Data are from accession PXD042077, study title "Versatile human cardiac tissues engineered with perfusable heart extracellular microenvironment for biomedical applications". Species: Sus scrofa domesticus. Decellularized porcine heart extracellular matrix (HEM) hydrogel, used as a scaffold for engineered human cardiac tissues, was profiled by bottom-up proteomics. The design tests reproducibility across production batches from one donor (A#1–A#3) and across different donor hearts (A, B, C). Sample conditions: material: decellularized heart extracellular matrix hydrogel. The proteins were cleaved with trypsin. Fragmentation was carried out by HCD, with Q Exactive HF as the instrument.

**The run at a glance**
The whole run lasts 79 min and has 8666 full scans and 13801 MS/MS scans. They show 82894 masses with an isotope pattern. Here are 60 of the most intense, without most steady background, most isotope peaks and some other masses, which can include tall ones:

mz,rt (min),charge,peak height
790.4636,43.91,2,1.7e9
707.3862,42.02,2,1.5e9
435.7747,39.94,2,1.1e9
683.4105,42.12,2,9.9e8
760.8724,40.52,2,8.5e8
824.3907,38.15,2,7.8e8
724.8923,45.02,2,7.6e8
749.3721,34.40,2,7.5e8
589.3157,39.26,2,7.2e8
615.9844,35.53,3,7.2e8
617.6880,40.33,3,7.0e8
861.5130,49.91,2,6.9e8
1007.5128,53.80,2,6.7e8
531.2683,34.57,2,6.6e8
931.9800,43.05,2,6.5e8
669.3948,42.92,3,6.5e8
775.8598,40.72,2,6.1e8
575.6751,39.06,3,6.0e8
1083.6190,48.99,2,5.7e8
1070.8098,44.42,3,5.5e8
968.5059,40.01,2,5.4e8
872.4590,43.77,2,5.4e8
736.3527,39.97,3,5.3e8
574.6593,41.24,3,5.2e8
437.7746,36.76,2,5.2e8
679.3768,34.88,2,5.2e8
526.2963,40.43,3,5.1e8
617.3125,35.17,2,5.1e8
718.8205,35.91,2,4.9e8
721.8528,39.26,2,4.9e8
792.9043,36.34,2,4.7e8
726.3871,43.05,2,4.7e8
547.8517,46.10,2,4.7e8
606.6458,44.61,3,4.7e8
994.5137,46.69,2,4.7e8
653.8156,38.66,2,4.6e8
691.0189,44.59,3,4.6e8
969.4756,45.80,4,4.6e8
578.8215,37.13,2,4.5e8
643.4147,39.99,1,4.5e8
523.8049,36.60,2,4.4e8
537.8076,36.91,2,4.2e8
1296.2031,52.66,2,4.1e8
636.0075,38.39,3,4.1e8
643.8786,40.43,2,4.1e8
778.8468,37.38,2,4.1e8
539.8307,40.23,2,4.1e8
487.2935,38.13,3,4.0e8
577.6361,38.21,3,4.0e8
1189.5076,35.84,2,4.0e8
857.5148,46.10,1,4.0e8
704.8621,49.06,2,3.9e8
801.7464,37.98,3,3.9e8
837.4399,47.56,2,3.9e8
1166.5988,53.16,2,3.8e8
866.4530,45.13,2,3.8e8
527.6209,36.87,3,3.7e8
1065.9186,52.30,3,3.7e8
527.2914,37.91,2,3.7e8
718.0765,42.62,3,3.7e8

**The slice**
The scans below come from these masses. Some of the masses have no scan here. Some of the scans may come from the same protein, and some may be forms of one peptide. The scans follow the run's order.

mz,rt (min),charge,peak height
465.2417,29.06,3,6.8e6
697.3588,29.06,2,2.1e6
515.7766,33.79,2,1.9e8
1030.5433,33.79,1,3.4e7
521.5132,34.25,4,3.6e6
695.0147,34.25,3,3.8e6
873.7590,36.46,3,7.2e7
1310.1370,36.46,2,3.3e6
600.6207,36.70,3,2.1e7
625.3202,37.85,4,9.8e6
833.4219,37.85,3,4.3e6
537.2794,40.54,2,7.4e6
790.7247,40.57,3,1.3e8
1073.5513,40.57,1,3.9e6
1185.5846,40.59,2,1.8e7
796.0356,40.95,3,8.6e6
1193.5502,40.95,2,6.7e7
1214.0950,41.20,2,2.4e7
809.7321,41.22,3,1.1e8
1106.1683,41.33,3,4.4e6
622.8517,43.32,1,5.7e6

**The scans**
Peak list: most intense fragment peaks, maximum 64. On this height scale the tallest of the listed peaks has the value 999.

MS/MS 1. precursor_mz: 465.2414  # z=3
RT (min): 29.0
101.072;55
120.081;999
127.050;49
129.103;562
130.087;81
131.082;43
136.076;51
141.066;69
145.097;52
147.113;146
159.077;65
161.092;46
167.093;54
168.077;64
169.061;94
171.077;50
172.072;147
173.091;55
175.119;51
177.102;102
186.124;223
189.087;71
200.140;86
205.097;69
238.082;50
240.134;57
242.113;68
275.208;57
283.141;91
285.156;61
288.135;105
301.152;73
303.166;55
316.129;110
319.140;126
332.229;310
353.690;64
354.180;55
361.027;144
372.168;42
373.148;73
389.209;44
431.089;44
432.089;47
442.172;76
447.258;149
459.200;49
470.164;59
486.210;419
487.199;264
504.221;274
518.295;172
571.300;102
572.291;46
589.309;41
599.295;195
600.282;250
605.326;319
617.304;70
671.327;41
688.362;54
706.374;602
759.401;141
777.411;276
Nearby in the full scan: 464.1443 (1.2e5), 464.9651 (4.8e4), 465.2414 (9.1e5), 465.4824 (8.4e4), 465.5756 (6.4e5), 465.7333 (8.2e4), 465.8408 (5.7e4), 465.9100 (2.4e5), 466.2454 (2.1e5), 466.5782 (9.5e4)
Sequences that fit:
1. QGFGNIATSADGKK (99%)
Source protein: Fibrinogen beta chain (A0A480TMT6)
Peak assignments: a(1) at 101.072; imm(F) at 120.081; y(1)-H2O at 129.103; y(1)-NH3 at 130.087; int(SA-CO) at 131.082; int(SA-H2O) at 141.066; int(AT-CO) at 145.097; y(1) at 147.113; int(SA) at 159.077; int(TS-CO) at 161.092; b(2)-H2O at 168.077; b(2)-NH3 at 169.061; int(TS-H2O) at 171.077; int(GN) at 172.072; int(AT) at 173.091; int(GF-CO) at 177.102; int(GK) at 186.124; int(TS) at 189.087; int(GF) at 205.097; y(2) at 275.208; int(GNI) at 285.156; int(DGK) at 301.152; y(6) 2+ at 303.166; b(3)-NH3 at 316.129; int(FGN) at 319.140; y(3) at 332.229; y(7) 2+ at 353.690; b(4)-H2O at 372.168; b(4)-NH3 at 373.148; y(8) 2+ at 389.209; y(4) at 447.258; b(5)-H2O at 486.210; b(5)-NH3 at 487.199; b(5) at 504.221; y(5) at 518.295; a(6) at 589.309; b(6)-H2O at 599.295; b(6)-NH3 at 600.282; y(6) at 605.326; b(6) at 617.304; y(7)-H2O at 688.362; y(7) at 706.374; y(8)-H2O at 759.401; y(8) at 777.411

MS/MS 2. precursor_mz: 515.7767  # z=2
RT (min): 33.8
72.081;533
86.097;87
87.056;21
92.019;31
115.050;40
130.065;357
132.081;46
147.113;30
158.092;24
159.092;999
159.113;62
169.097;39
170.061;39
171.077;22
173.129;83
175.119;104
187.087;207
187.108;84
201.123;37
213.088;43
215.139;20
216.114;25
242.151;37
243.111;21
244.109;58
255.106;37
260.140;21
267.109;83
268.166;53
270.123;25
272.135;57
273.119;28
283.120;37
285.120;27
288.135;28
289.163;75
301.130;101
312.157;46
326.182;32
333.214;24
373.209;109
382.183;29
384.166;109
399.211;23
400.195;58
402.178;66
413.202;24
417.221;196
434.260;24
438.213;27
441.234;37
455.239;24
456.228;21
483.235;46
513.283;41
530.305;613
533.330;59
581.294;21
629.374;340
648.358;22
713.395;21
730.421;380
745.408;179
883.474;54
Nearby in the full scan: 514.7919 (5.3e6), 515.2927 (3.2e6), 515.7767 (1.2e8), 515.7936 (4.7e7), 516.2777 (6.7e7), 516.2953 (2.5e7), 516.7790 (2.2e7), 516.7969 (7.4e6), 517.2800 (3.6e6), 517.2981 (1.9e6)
Sequences that fit:
1. GGWTVIQNR (99%)
Source protein: Fibrinogen beta chain (A0A480TMT6)
Peak assignments: imm(V) at 72.081; imm(L/I) at 86.097; a(2) at 87.056; b(2) at 115.050; y(1)-NH3 at 158.092; imm(W) at 159.092; int(TV-CO) at 173.129; y(1) at 175.119; int(TV) at 201.123; int(GW-CO) at 216.114; int(IQ) at 242.151; int(QN) at 243.111; int(GW) at 244.109; int(WT-CO) at 260.140; int(WT-H2O) at 270.123; y(2)-NH3 at 272.135; b(3)-H2O at 283.120; int(WT) at 288.135; y(2) at 289.163; b(3) at 301.130; b(4)-H2O at 384.166; y(3)-H2O at 399.211; y(3)-NH3 at 400.195; b(4) at 402.178; y(3) at 417.221; b(5)-H2O at 483.235; y(4)-NH3 at 513.283; y(4) at 530.305; y(5) at 629.374; y(6)-NH3 at 713.395; y(6) at 730.421

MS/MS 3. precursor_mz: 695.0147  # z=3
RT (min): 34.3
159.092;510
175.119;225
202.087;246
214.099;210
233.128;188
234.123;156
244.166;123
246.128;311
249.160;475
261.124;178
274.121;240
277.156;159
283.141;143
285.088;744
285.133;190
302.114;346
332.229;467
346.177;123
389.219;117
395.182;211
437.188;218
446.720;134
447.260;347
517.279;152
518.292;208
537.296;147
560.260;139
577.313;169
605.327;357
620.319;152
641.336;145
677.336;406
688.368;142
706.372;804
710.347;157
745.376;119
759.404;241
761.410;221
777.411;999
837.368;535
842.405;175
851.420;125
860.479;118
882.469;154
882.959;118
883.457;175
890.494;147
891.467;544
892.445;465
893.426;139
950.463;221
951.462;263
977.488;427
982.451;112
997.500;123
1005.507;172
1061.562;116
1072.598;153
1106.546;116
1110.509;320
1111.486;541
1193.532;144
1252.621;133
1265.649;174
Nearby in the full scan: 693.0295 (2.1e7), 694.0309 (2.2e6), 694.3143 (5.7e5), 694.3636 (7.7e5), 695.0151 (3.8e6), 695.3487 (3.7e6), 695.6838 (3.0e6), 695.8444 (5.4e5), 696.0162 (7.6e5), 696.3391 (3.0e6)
Against scan 1, this peptide measures about 689.32 Da heavier. Shared peaks include scan 1's y(3), y(4), y(5), y(6), y(7) and y(8). Shifted by that mass: scan 1's b(5) to 1193.532 (b(10) here).
Sequences that fit:
1. WDPYKQGFGNIATSADGKK (99%)
Source protein: Fibrinogen beta chain (A0A480TMT6)
Peak assignments: imm(W) at 159.092; a(2) at 274.121; b(2) at 302.114; y(3) at 332.229; int(PYK) at 389.219; y(4) at 447.260; int(PYKQ) at 517.279; y(5) at 518.292; y(6) at 605.327; y(7)-H2O at 688.368; y(7) at 706.372; y(8)-H2O at 759.404; y(15) 2+ at 761.410; y(8) at 777.411; y(17)-H2O 2+ at 882.469; y(17)-NH3 2+ at 882.959; y(17)-NH3 2+ M+1 at 883.457; y(9) at 890.494; y(17) 2+ at 891.467; y(11) at 1061.562; b(10) at 1193.532; y(13) at 1265.649

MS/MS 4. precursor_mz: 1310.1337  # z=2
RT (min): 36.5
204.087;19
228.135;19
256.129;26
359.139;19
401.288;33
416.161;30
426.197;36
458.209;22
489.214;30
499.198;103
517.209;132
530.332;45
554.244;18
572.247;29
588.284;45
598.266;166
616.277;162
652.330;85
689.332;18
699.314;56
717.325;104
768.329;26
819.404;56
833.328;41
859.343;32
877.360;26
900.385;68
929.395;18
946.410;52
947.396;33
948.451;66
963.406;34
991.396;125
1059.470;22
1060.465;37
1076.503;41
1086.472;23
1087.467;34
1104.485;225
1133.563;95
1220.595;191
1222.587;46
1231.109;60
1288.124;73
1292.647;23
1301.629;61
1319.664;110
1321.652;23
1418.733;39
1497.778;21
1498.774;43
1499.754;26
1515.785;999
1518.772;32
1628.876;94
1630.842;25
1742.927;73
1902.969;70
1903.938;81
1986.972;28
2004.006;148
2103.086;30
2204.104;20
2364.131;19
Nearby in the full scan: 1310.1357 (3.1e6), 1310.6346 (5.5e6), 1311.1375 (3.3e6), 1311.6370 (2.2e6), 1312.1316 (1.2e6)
Sequences that fit:
1. [Carbamidomethyl]-TPC[Carbamidomethyl]TVTC[Carbamidomethyl]NIPVVSGKEC[Carbamidomethyl]EEIIR (90%)
Source protein: Fibrinogen beta chain (A0A480TMT6)
Peak assignments: a(2) at 228.135; b(2) at 256.129; int(PC[Carbamidomethyl]T) at 359.139; y(3) at 401.288; b(3) at 416.161; int(PC[Carbamidomethyl]TV) at 458.209; a(4) at 489.214; b(4)-H2O at 499.198; b(4) at 517.209; y(4) at 530.332; a(5) at 588.284; b(5)-H2O at 598.266; b(5) at 616.277; a(6) at 689.332; b(6)-H2O at 699.314; b(6) at 717.325; y(6) at 819.404; b(7)-H2O at 859.343; b(7) at 877.360; y(7) at 948.451; a(8) at 963.406; b(8) at 991.396; b(9)-H2O at 1086.472; b(9)-NH3 at 1087.467; b(9) at 1104.485; y(9) at 1133.563; y(10) at 1220.595; y(21)-NH3 2+ at 1222.587; y(21) 2+ at 1231.109; precursor-NH3 2+ at 1301.629; y(11) at 1319.664; y(12) at 1418.733; y(13)-H2O at 1497.778; y(13)-NH3 at 1498.774; y(13) at 1515.785; y(14) at 1628.876; y(15) at 1742.927; y(17)-NH3 at 1986.972; y(17) at 2004.006; y(19) at 2204.104; y(20) at 2364.131

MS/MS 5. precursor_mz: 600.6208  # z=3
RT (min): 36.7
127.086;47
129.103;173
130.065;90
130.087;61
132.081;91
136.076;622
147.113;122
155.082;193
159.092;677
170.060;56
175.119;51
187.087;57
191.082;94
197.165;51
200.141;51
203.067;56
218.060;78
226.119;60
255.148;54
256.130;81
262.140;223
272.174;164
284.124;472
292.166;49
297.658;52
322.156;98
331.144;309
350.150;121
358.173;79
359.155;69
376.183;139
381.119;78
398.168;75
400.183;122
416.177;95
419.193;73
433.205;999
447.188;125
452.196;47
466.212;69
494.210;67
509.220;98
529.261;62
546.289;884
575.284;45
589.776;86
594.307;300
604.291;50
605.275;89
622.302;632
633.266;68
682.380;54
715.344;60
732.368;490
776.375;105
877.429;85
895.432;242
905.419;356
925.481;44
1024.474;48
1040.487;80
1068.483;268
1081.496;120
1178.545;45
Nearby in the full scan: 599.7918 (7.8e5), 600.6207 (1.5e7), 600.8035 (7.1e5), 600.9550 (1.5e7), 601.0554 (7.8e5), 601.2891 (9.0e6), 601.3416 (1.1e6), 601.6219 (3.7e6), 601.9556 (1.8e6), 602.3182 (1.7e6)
Sequences that fit:
1. KYC[Carbamidomethyl]GIPGEYWLGNDK (99%)
Source protein: Fibrinogen beta chain (A0A480TMT6)
Peak assignments: int(PG-CO) at 127.086; y(1)-H2O at 129.103; y(1)-NH3 at 130.087; imm(Y) at 136.076; y(1) at 147.113; int(PG) at 155.082; imm(W) at 159.092; int(C[Carbamidomethyl]G) at 218.060; y(2) at 262.140; int(PGE) at 284.124; b(2) at 292.166; int(YW-CO) at 322.156; int(C[Carbamidomethyl]GI) at 331.144; int(YW) at 350.150; y(3)-H2O at 358.173; y(3)-NH3 at 359.155; y(3) at 376.183; int(LGND) at 400.183; y(4)-NH3 at 416.177; y(4) at 433.205; int(PGEY) at 447.188; b(3) at 452.196; int(YC[Carbamidomethyl]GI) at 494.210; b(4) at 509.220; y(5)-NH3 at 529.261; y(5) at 546.289; y(10) 2+ at 589.776; a(5) at 594.307; b(5)-H2O at 604.291; b(5)-NH3 at 605.275; b(5) at 622.302; int(PGEYW) at 633.266; y(6)-NH3 at 715.344; y(6) at 732.368; b(7) at 776.375; y(7)-H2O at 877.429; y(7) at 895.432; b(8) at 905.419; y(8) at 1024.474; a(9) at 1040.487; b(9) at 1068.483; y(9) at 1081.496; y(10) at 1178.545

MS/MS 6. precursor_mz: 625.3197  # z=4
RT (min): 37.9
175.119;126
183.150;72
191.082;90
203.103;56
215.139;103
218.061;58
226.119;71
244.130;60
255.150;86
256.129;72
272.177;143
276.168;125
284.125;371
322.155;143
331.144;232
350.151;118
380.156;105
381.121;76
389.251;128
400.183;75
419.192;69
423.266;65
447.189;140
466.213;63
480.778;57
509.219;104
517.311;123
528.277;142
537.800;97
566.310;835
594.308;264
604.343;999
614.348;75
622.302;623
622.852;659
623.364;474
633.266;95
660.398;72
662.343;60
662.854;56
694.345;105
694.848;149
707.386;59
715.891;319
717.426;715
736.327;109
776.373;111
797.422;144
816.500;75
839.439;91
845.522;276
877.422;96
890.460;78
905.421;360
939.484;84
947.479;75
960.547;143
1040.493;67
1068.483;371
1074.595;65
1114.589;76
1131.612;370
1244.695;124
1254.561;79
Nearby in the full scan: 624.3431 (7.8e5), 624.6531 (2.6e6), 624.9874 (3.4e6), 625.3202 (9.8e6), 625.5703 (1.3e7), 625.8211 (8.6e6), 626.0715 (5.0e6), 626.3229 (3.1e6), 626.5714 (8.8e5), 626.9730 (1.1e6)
Against scan 5, the neutral mass is about 698.41 Da heavier. Shared peaks include scan 5's b(4), b(5), b(7), b(8) and b(9). Moved by the same mass: that scan's y(1) to 845.522 (y(7) here), y(2) to 960.547 (y(8) here), y(3) to 1074.595 (y(9) here), y(4) to 1131.612 (y(10) here), y(5) to 1244.695 (y(11) here).
Sequences that fit:
1. KYC[Carbamidomethyl]GIPGEYWLGNDKISQLTR (99%)
Source protein: Fibrinogen beta chain (A0A480TMT6)
Peak assignments: y(1) at 175.119; int(LT) at 215.139; int(C[Carbamidomethyl]G) at 218.061; int(DK) at 244.130; y(2) at 276.168; int(PGE) at 284.125; int(YW-CO) at 322.155; int(C[Carbamidomethyl]GI) at 331.144; int(YW) at 350.151; int(YC[Carbamidomethyl]G) at 381.121; y(3) at 389.251; int(LGND) at 400.183; y(7) 2+ at 423.266; int(PGEY) at 447.189; y(8) 2+ at 480.778; b(4) at 509.219; y(4) at 517.311; y(9) 2+ at 537.800; y(10) 2+ at 566.310; a(5) at 594.308; y(5) at 604.343; b(5) at 622.302; y(11) 2+ at 622.852; int(PGEYW) at 633.266; y(12)-NH3 2+ at 707.386; y(12) 2+ at 715.891; y(6) at 717.426; b(7) at 776.373; y(13) 2+ at 797.422; y(7) at 845.522; a(8) at 877.422; y(15) 2+ at 890.460; b(8) at 905.421; y(8) at 960.547; a(9) at 1040.493; b(9) at 1068.483; y(9) at 1074.595; y(10)-NH3 at 1114.589; y(10) at 1131.612; y(11) at 1244.695; b(10) at 1254.561

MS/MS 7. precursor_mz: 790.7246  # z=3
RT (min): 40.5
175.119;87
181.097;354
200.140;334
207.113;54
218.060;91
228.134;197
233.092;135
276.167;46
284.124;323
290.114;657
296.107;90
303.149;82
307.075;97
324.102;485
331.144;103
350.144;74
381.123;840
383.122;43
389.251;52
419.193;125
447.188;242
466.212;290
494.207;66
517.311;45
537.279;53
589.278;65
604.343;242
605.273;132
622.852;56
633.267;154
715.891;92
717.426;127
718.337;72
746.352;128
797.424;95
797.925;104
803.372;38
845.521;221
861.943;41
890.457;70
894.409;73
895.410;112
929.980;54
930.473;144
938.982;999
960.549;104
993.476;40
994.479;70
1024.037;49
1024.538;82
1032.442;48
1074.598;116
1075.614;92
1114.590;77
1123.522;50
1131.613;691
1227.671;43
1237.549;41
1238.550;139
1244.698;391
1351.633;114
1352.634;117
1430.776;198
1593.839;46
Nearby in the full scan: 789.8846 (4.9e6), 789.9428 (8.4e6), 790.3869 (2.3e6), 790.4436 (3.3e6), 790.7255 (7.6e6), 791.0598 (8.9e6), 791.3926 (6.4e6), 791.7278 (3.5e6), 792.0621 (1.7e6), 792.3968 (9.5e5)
Relative to scan 6, the neutral mass is about 128.10 Da lighter. The peaks in common include scan 6's y(8), y(9), y(10), y(11), y(11) 2+, y(12) 2+, y(13) 2+ and y(15) 2+. Shifted by that mass: scan 6's b(4) to 381.123 (b(3) here), b(5) to 494.207 (b(4) here).
Sequences that fit:
1. YC[Carbamidomethyl]GIPGEYWLGNDKISQLTR (99%)
Source protein: Fibrinogen beta chain (A0A480TMT6)
Peak assignments: y(1) at 175.119; int(C[Carbamidomethyl]G) at 218.060; y(2) at 276.167; int(PGE) at 284.124; a(2) at 296.107; b(2) at 324.102; int(C[Carbamidomethyl]GI) at 331.144; b(3) at 381.123; y(3) at 389.251; int(PGEY) at 447.188; a(4) at 466.212; b(4) at 494.207; y(4) at 517.311; y(5) at 604.343; y(11) 2+ at 622.852; int(PGEYW) at 633.267; y(12) 2+ at 715.891; y(6) at 717.426; int(PGEYWL) at 746.352; y(13) 2+ at 797.424; y(13) 2+ M+1 at 797.925; y(7) at 845.521; y(14) 2+ at 861.943; y(15) 2+ at 890.457; y(16)-H2O 2+ at 929.980; y(16)-NH3 2+ at 930.473; y(16) 2+ at 938.982; y(8) at 960.549; y(18) 2+ at 1024.037; y(18) 2+ M+1 at 1024.538; y(9) at 1074.598; y(10)-NH3 at 1114.590; y(10) at 1131.613; y(11)-NH3 at 1227.671; y(11) at 1244.698; y(12) at 1430.776; y(13) at 1593.839

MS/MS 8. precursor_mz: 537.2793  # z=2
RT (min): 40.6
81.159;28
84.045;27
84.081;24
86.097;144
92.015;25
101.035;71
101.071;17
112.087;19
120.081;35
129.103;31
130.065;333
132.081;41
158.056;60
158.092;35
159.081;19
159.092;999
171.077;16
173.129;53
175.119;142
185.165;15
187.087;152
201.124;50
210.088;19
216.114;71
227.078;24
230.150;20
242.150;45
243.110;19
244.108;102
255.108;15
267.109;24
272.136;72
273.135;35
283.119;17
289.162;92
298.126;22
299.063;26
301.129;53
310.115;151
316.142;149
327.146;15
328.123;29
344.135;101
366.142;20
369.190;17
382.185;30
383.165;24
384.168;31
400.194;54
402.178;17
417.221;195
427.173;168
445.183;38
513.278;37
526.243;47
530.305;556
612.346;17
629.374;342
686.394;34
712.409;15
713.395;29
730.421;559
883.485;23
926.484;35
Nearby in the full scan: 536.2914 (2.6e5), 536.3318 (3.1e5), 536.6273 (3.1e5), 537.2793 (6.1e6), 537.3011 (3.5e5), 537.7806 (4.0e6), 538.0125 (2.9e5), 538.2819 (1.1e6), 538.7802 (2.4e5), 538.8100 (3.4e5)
Relative to scan 2, the neutral mass is about 43.01 Da heavier. The peaks in common include that scan's y(1), y(2), y(3), y(4), y(5) and y(6). Shifted by that mass: scan 2's b(2) to 158.056, b(3) to 344.135, b(4) to 445.183.
Sequences that fit:
1. [Carbamyl]-GGWTVIQNR (90%)
Source protein: Fibrinogen beta chain (A0A480TMT6)
Peak assignments: imm(Q-NH3) at 84.045; imm(L/I) at 86.097; b(1) at 101.035; imm(Q) at 101.071; imm(R-NH3) at 112.087; b(2) at 158.056; y(1)-NH3 at 158.092; imm(W) at 159.092; int(TV-CO) at 173.129; y(1) at 175.119; int(TV) at 201.124; int(GW-CO) at 216.114; int(IQ) at 242.150; int(QN) at 243.110; int(GW) at 244.108; y(2)-NH3 at 272.136; y(2) at 289.162; a(3) at 316.142; b(3) at 344.135; y(3)-NH3 at 400.194; y(3) at 417.221; b(4)-H2O at 427.173; b(4) at 445.183; y(4)-NH3 at 513.278; b(5)-H2O at 526.243; y(4) at 530.305; y(5)-NH3 at 612.346; y(5) at 629.374; y(6)-H2O at 712.409; y(6)-NH3 at 713.395; y(6) at 730.421

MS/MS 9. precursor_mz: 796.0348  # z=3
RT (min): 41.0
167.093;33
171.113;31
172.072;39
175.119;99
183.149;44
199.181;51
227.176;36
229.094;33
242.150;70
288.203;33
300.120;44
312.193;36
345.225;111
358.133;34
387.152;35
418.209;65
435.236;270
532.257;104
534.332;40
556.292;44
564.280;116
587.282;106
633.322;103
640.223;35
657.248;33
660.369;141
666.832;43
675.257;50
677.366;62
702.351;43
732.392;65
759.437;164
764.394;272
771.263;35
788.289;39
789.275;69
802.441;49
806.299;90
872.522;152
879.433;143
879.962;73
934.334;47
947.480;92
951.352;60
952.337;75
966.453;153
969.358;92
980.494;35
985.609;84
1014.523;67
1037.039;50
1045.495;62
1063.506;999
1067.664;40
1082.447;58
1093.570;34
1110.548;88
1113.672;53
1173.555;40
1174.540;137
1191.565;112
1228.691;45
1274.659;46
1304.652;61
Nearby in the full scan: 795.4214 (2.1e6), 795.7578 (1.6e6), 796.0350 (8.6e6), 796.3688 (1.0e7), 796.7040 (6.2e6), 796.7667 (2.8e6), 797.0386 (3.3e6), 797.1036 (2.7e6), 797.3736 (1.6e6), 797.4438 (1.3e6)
Sequences that fit:
1. NGGETSEMYLIQPSDSIEPYR (99%)
Source protein: Fibrinogen beta chain (A0A480TMT6)
Peak assignments: b(2) at 172.072; y(1) at 175.119; int(LI-CO) at 199.181; int(LI) at 227.176; b(3) at 229.094; int(IQ) at 242.150; int(PSD) at 300.120; b(4) at 358.133; int(PSDS) at 387.152; y(3)-NH3 at 418.209; y(3) at 435.236; y(9) 2+ at 532.257; y(4) at 564.280; y(10)-H2O 2+ at 587.282; b(7)-H2O at 657.248; b(7) at 675.257; y(5) at 677.366; y(6) at 764.394; b(8)-H2O at 788.289; b(8)-NH3 at 789.275; b(8) at 806.299; b(9)-H2O at 951.352; b(9)-NH3 at 952.337; y(8) at 966.453; b(9) at 969.358; y(9)-H2O at 1045.495; y(9) at 1063.506; b(10) at 1082.447; y(10)-H2O at 1173.555; y(10)-NH3 at 1174.540; y(10) at 1191.565; y(11) at 1304.652
Likely also present: GDFSNANNNDNIYSQVSEELR [z=3] - y(2) at 288.203; y(5) at 633.322; y(6) at 732.392; y(8) at 947.480; y(9) at 1110.548

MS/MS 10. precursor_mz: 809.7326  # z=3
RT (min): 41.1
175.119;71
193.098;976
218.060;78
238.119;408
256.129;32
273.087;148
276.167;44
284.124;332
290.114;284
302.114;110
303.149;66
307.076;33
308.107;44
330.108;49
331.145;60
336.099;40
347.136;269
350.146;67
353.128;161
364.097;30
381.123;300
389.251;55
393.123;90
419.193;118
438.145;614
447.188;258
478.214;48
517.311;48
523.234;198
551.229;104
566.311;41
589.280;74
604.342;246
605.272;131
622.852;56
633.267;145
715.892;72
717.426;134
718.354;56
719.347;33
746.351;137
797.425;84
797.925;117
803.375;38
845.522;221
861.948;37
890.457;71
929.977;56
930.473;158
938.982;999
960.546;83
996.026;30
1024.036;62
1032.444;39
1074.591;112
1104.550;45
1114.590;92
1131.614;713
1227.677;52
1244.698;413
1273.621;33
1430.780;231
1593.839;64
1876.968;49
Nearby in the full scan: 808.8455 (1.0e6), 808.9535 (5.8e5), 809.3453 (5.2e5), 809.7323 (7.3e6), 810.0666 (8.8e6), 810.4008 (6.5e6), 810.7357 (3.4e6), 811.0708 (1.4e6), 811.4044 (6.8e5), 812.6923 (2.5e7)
Compared with scan 7, the neutral mass is about 57.02 Da heavier. Recurring here: that scan's y(12), y(12) 2+, y(13), y(13) 2+, y(14) 2+, y(15) 2+, y(16) 2+ and y(18) 2+. Moved by the same mass: scan 7's b(2) to 381.123, b(3) to 438.145, b(4) to 551.229.
Sequences that fit:
1. [Carbamidomethyl]-YC[Carbamidomethyl]GIPGEYWLGNDKISQLTR (85%)
Source protein: Fibrinogen beta chain (A0A480TMT6)
Peak assignments: y(1) at 175.119; a(1) at 193.098; int(C[Carbamidomethyl]G) at 218.060; y(2) at 276.167; int(PGE) at 284.124; int(C[Carbamidomethyl]GI) at 331.145; a(2) at 353.128; b(2) at 381.123; y(3) at 389.251; b(3) at 438.145; int(PGEY) at 447.188; y(4) at 517.311; a(4) at 523.234; b(4) at 551.229; y(10) 2+ at 566.311; y(5) at 604.342; y(11) 2+ at 622.852; int(PGEYW) at 633.267; y(12) 2+ at 715.892; y(6) at 717.426; int(PGEYWL) at 746.351; y(13) 2+ at 797.425; y(13) 2+ M+1 at 797.925; y(7) at 845.522; y(14) 2+ at 861.948; y(15) 2+ at 890.457; y(16)-H2O 2+ at 929.977; y(16)-NH3 2+ at 930.473; y(16) 2+ at 938.982; y(8) at 960.546; y(18) 2+ at 1024.036; y(9) at 1074.591; y(10)-NH3 at 1114.590; y(10) at 1131.614; y(11)-NH3 at 1227.677; y(11) at 1244.698; y(12) at 1430.780; y(13) at 1593.839; y(16) at 1876.968

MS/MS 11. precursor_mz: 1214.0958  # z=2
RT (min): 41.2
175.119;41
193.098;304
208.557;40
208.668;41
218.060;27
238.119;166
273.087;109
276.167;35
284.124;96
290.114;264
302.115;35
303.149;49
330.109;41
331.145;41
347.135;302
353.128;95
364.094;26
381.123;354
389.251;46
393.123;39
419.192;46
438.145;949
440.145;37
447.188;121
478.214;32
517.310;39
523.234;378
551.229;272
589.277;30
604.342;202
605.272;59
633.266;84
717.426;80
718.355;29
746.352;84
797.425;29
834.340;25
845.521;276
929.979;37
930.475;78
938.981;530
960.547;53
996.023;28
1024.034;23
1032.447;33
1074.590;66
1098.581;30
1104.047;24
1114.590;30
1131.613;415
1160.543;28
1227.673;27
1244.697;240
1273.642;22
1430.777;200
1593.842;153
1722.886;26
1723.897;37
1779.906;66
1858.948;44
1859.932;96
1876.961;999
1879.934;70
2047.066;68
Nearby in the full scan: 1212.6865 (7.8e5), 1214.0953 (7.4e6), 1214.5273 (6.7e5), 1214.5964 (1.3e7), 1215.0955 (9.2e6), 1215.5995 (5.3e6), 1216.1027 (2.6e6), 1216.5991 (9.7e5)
The same neutral mass as scan 10, at another charge and at about the same time. The peaks in common include that scan's y(10), y(11), y(12), y(13), y(13) 2+, y(16), y(16) 2+ and y(18) 2+.
Sequences that fit:
1. [Carbamidomethyl]-YC[Carbamidomethyl]GIPGEYWLGNDKISQLTR (90%)
Source protein: Fibrinogen beta chain (A0A480TMT6)
Peak assignments: y(1) at 175.119; a(1) at 193.098; int(C[Carbamidomethyl]G) at 218.060; y(2) at 276.167; int(PGE) at 284.124; int(C[Carbamidomethyl]GI) at 331.145; a(2) at 353.128; b(2) at 381.123; y(3) at 389.251; b(3) at 438.145; int(PGEY) at 447.188; y(4) at 517.310; a(4) at 523.234; b(4) at 551.229; y(5) at 604.342; int(PGEYW) at 633.266; y(6) at 717.426; int(PGEYWL) at 746.352; y(13) 2+ at 797.425; b(7) at 834.340; y(7) at 845.521; y(16)-H2O 2+ at 929.979; y(16)-NH3 2+ at 930.475; y(16) 2+ at 938.981; y(8) at 960.547; y(18) 2+ at 1024.034; y(9) at 1074.590; y(19) 2+ at 1104.047; y(10)-NH3 at 1114.590; y(10) at 1131.613; y(11)-NH3 at 1227.673; y(11) at 1244.697; y(12) at 1430.777; y(13) at 1593.842; y(14) at 1722.886; y(14) M+1 at 1723.897; y(15) at 1779.906; y(16)-H2O at 1858.948; y(16)-NH3 at 1859.932; y(16) at 1876.961; y(18) at 2047.066

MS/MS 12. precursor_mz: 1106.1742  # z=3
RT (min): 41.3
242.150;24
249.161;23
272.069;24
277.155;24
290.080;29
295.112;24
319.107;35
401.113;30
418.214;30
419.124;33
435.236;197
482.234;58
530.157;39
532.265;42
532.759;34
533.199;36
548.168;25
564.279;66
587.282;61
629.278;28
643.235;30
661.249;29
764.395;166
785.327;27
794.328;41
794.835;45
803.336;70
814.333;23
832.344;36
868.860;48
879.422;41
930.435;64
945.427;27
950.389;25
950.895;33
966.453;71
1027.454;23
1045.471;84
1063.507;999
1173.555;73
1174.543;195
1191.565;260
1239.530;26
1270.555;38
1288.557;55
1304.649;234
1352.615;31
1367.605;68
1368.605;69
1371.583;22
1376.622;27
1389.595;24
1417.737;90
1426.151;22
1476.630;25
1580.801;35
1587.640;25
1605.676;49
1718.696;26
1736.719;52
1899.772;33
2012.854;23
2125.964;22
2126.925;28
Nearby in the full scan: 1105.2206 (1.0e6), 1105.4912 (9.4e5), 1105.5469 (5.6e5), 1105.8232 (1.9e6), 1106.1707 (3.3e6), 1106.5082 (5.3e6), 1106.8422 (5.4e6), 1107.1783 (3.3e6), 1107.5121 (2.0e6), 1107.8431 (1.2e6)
Against scan 9, this peptide measures about 930.42 Da heavier. Recurring here: that scan's y(3), y(4), y(6), y(8), y(9), y(9) 2+, y(10) and y(11). Shifted by that mass: scan 9's b(4) to 1288.557 (b(11) here), b(7) to 1605.676 (b(14) here), b(8) to 1736.719 (b(15) here), b(9) to 1899.772 (b(16) here), b(10) to 2012.854 (b(17) here).
Sequences that fit:
1. EC[Carbamidomethyl]EEIIRN[Deamidated]GGETSEMYLIQPSDSIEPYR (98%)
Source protein: Fibrinogen beta chain (A0A480TMT6)
Peak assignments: int(IQ) at 242.150; int(YL-CO) at 249.161; b(2)-H2O at 272.069; int(YL) at 277.155; b(2) at 290.080; int(MY) at 295.112; b(3)-H2O at 401.113; y(3)-NH3 at 418.214; b(3) at 419.124; y(3) at 435.236; b(4)-H2O at 530.157; y(9) 2+ at 532.265; b(4) at 548.168; y(4) at 564.279; y(10)-H2O 2+ at 587.282; int(PSDSIE) at 629.278; b(5)-H2O at 643.235; b(5) at 661.249; y(6) at 764.395; b(14)-H2O 2+ at 794.328; b(14)-NH3 2+ at 794.835; b(14) 2+ at 803.336; b(15) 2+ at 868.860; y(7) at 879.422; b(7) at 930.435; b(16) 2+ at 950.389; b(16) 2+ M+1 at 950.895; y(8) at 966.453; b(8)-H2O at 1027.454; b(8) at 1045.471; y(9) at 1063.507; y(10)-H2O at 1173.555; y(10)-NH3 at 1174.543; y(10) at 1191.565; b(11)-H2O at 1270.555; b(11) at 1288.557; y(11) at 1304.649; b(24)-NH3 2+ at 1368.605; b(12)-H2O at 1371.583; b(12) at 1389.595; y(12) at 1417.737; b(13) at 1476.630; y(13) at 1580.801; b(14) at 1605.676; b(15)-H2O at 1718.696; b(15) at 1736.719; b(16) at 1899.772; b(17) at 2012.854; b(18) at 2125.964

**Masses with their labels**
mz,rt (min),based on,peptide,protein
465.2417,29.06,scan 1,QGFGNIATSADGKK,Fibrinogen beta chain (A0A480TMT6)
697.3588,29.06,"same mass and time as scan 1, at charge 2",QGFGNIATSADGKK,Fibrinogen beta chain (A0A480TMT6)
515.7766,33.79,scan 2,GGWTVIQNR,Fibrinogen beta chain (A0A480TMT6)
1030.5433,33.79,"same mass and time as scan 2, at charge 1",GGWTVIQNR,Fibrinogen beta chain (A0A480TMT6)
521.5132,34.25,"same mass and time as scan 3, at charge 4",WDPYKQGFGNIATSADGKK,Fibrinogen beta chain (A0A480TMT6)
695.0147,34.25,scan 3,WDPYKQGFGNIATSADGKK,Fibrinogen beta chain (A0A480TMT6)
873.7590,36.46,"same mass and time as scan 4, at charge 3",[Carbamidomethyl]-TPC[Carbamidomethyl]TVTC[Carbamidomethyl]NIPVVSGKEC[Carbamidomethyl]EEIIR,Fibrinogen beta chain (A0A480TMT6)
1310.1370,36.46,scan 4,[Carbamidomethyl]-TPC[Carbamidomethyl]TVTC[Carbamidomethyl]NIPVVSGKEC[Carbamidomethyl]EEIIR,Fibrinogen beta chain (A0A480TMT6)
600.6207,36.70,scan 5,KYC[Carbamidomethyl]GIPGEYWLGNDK,Fibrinogen beta chain (A0A480TMT6)
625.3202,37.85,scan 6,KYC[Carbamidomethyl]GIPGEYWLGNDKISQLTR,Fibrinogen beta chain (A0A480TMT6)
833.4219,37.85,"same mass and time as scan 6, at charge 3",KYC[Carbamidomethyl]GIPGEYWLGNDKISQLTR,Fibrinogen beta chain (A0A480TMT6)
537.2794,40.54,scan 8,[Carbamyl]-GGWTVIQNR,Fibrinogen beta chain (A0A480TMT6)
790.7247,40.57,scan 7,YC[Carbamidomethyl]GIPGEYWLGNDKISQLTR,Fibrinogen beta chain (A0A480TMT6)
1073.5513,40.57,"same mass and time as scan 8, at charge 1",[Carbamyl]-GGWTVIQNR,Fibrinogen beta chain (A0A480TMT6)
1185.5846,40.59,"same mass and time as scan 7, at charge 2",YC[Carbamidomethyl]GIPGEYWLGNDKISQLTR,Fibrinogen beta chain (A0A480TMT6)
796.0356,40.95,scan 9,NGGETSEMYLIQPSDSIEPYR,Fibrinogen beta chain (A0A480TMT6)
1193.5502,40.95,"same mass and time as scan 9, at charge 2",NGGETSEMYLIQPSDSIEPYR,Fibrinogen beta chain (A0A480TMT6)
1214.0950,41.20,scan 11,[Carbamidomethyl]-YC[Carbamidomethyl]GIPGEYWLGNDKISQLTR,Fibrinogen beta chain (A0A480TMT6)
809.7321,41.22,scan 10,[Carbamidomethyl]-YC[Carbamidomethyl]GIPGEYWLGNDKISQLTR,Fibrinogen beta chain (A0A480TMT6)
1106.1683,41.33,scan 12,EC[Carbamidomethyl]EEIIRN[Deamidated]GGETSEMYLIQPSDSIEPYR,Fibrinogen beta chain (A0A480TMT6)
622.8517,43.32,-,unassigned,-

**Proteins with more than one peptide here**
- Scans 1, 2, 3, 4, 5, 6, 7, 8, 9, 10, 11 and 12: 9 peptides of Fibrinogen beta chain (A0A480TMT6). These scans cover residues 229-271, 281-289 and 300-338 of its 495 residues.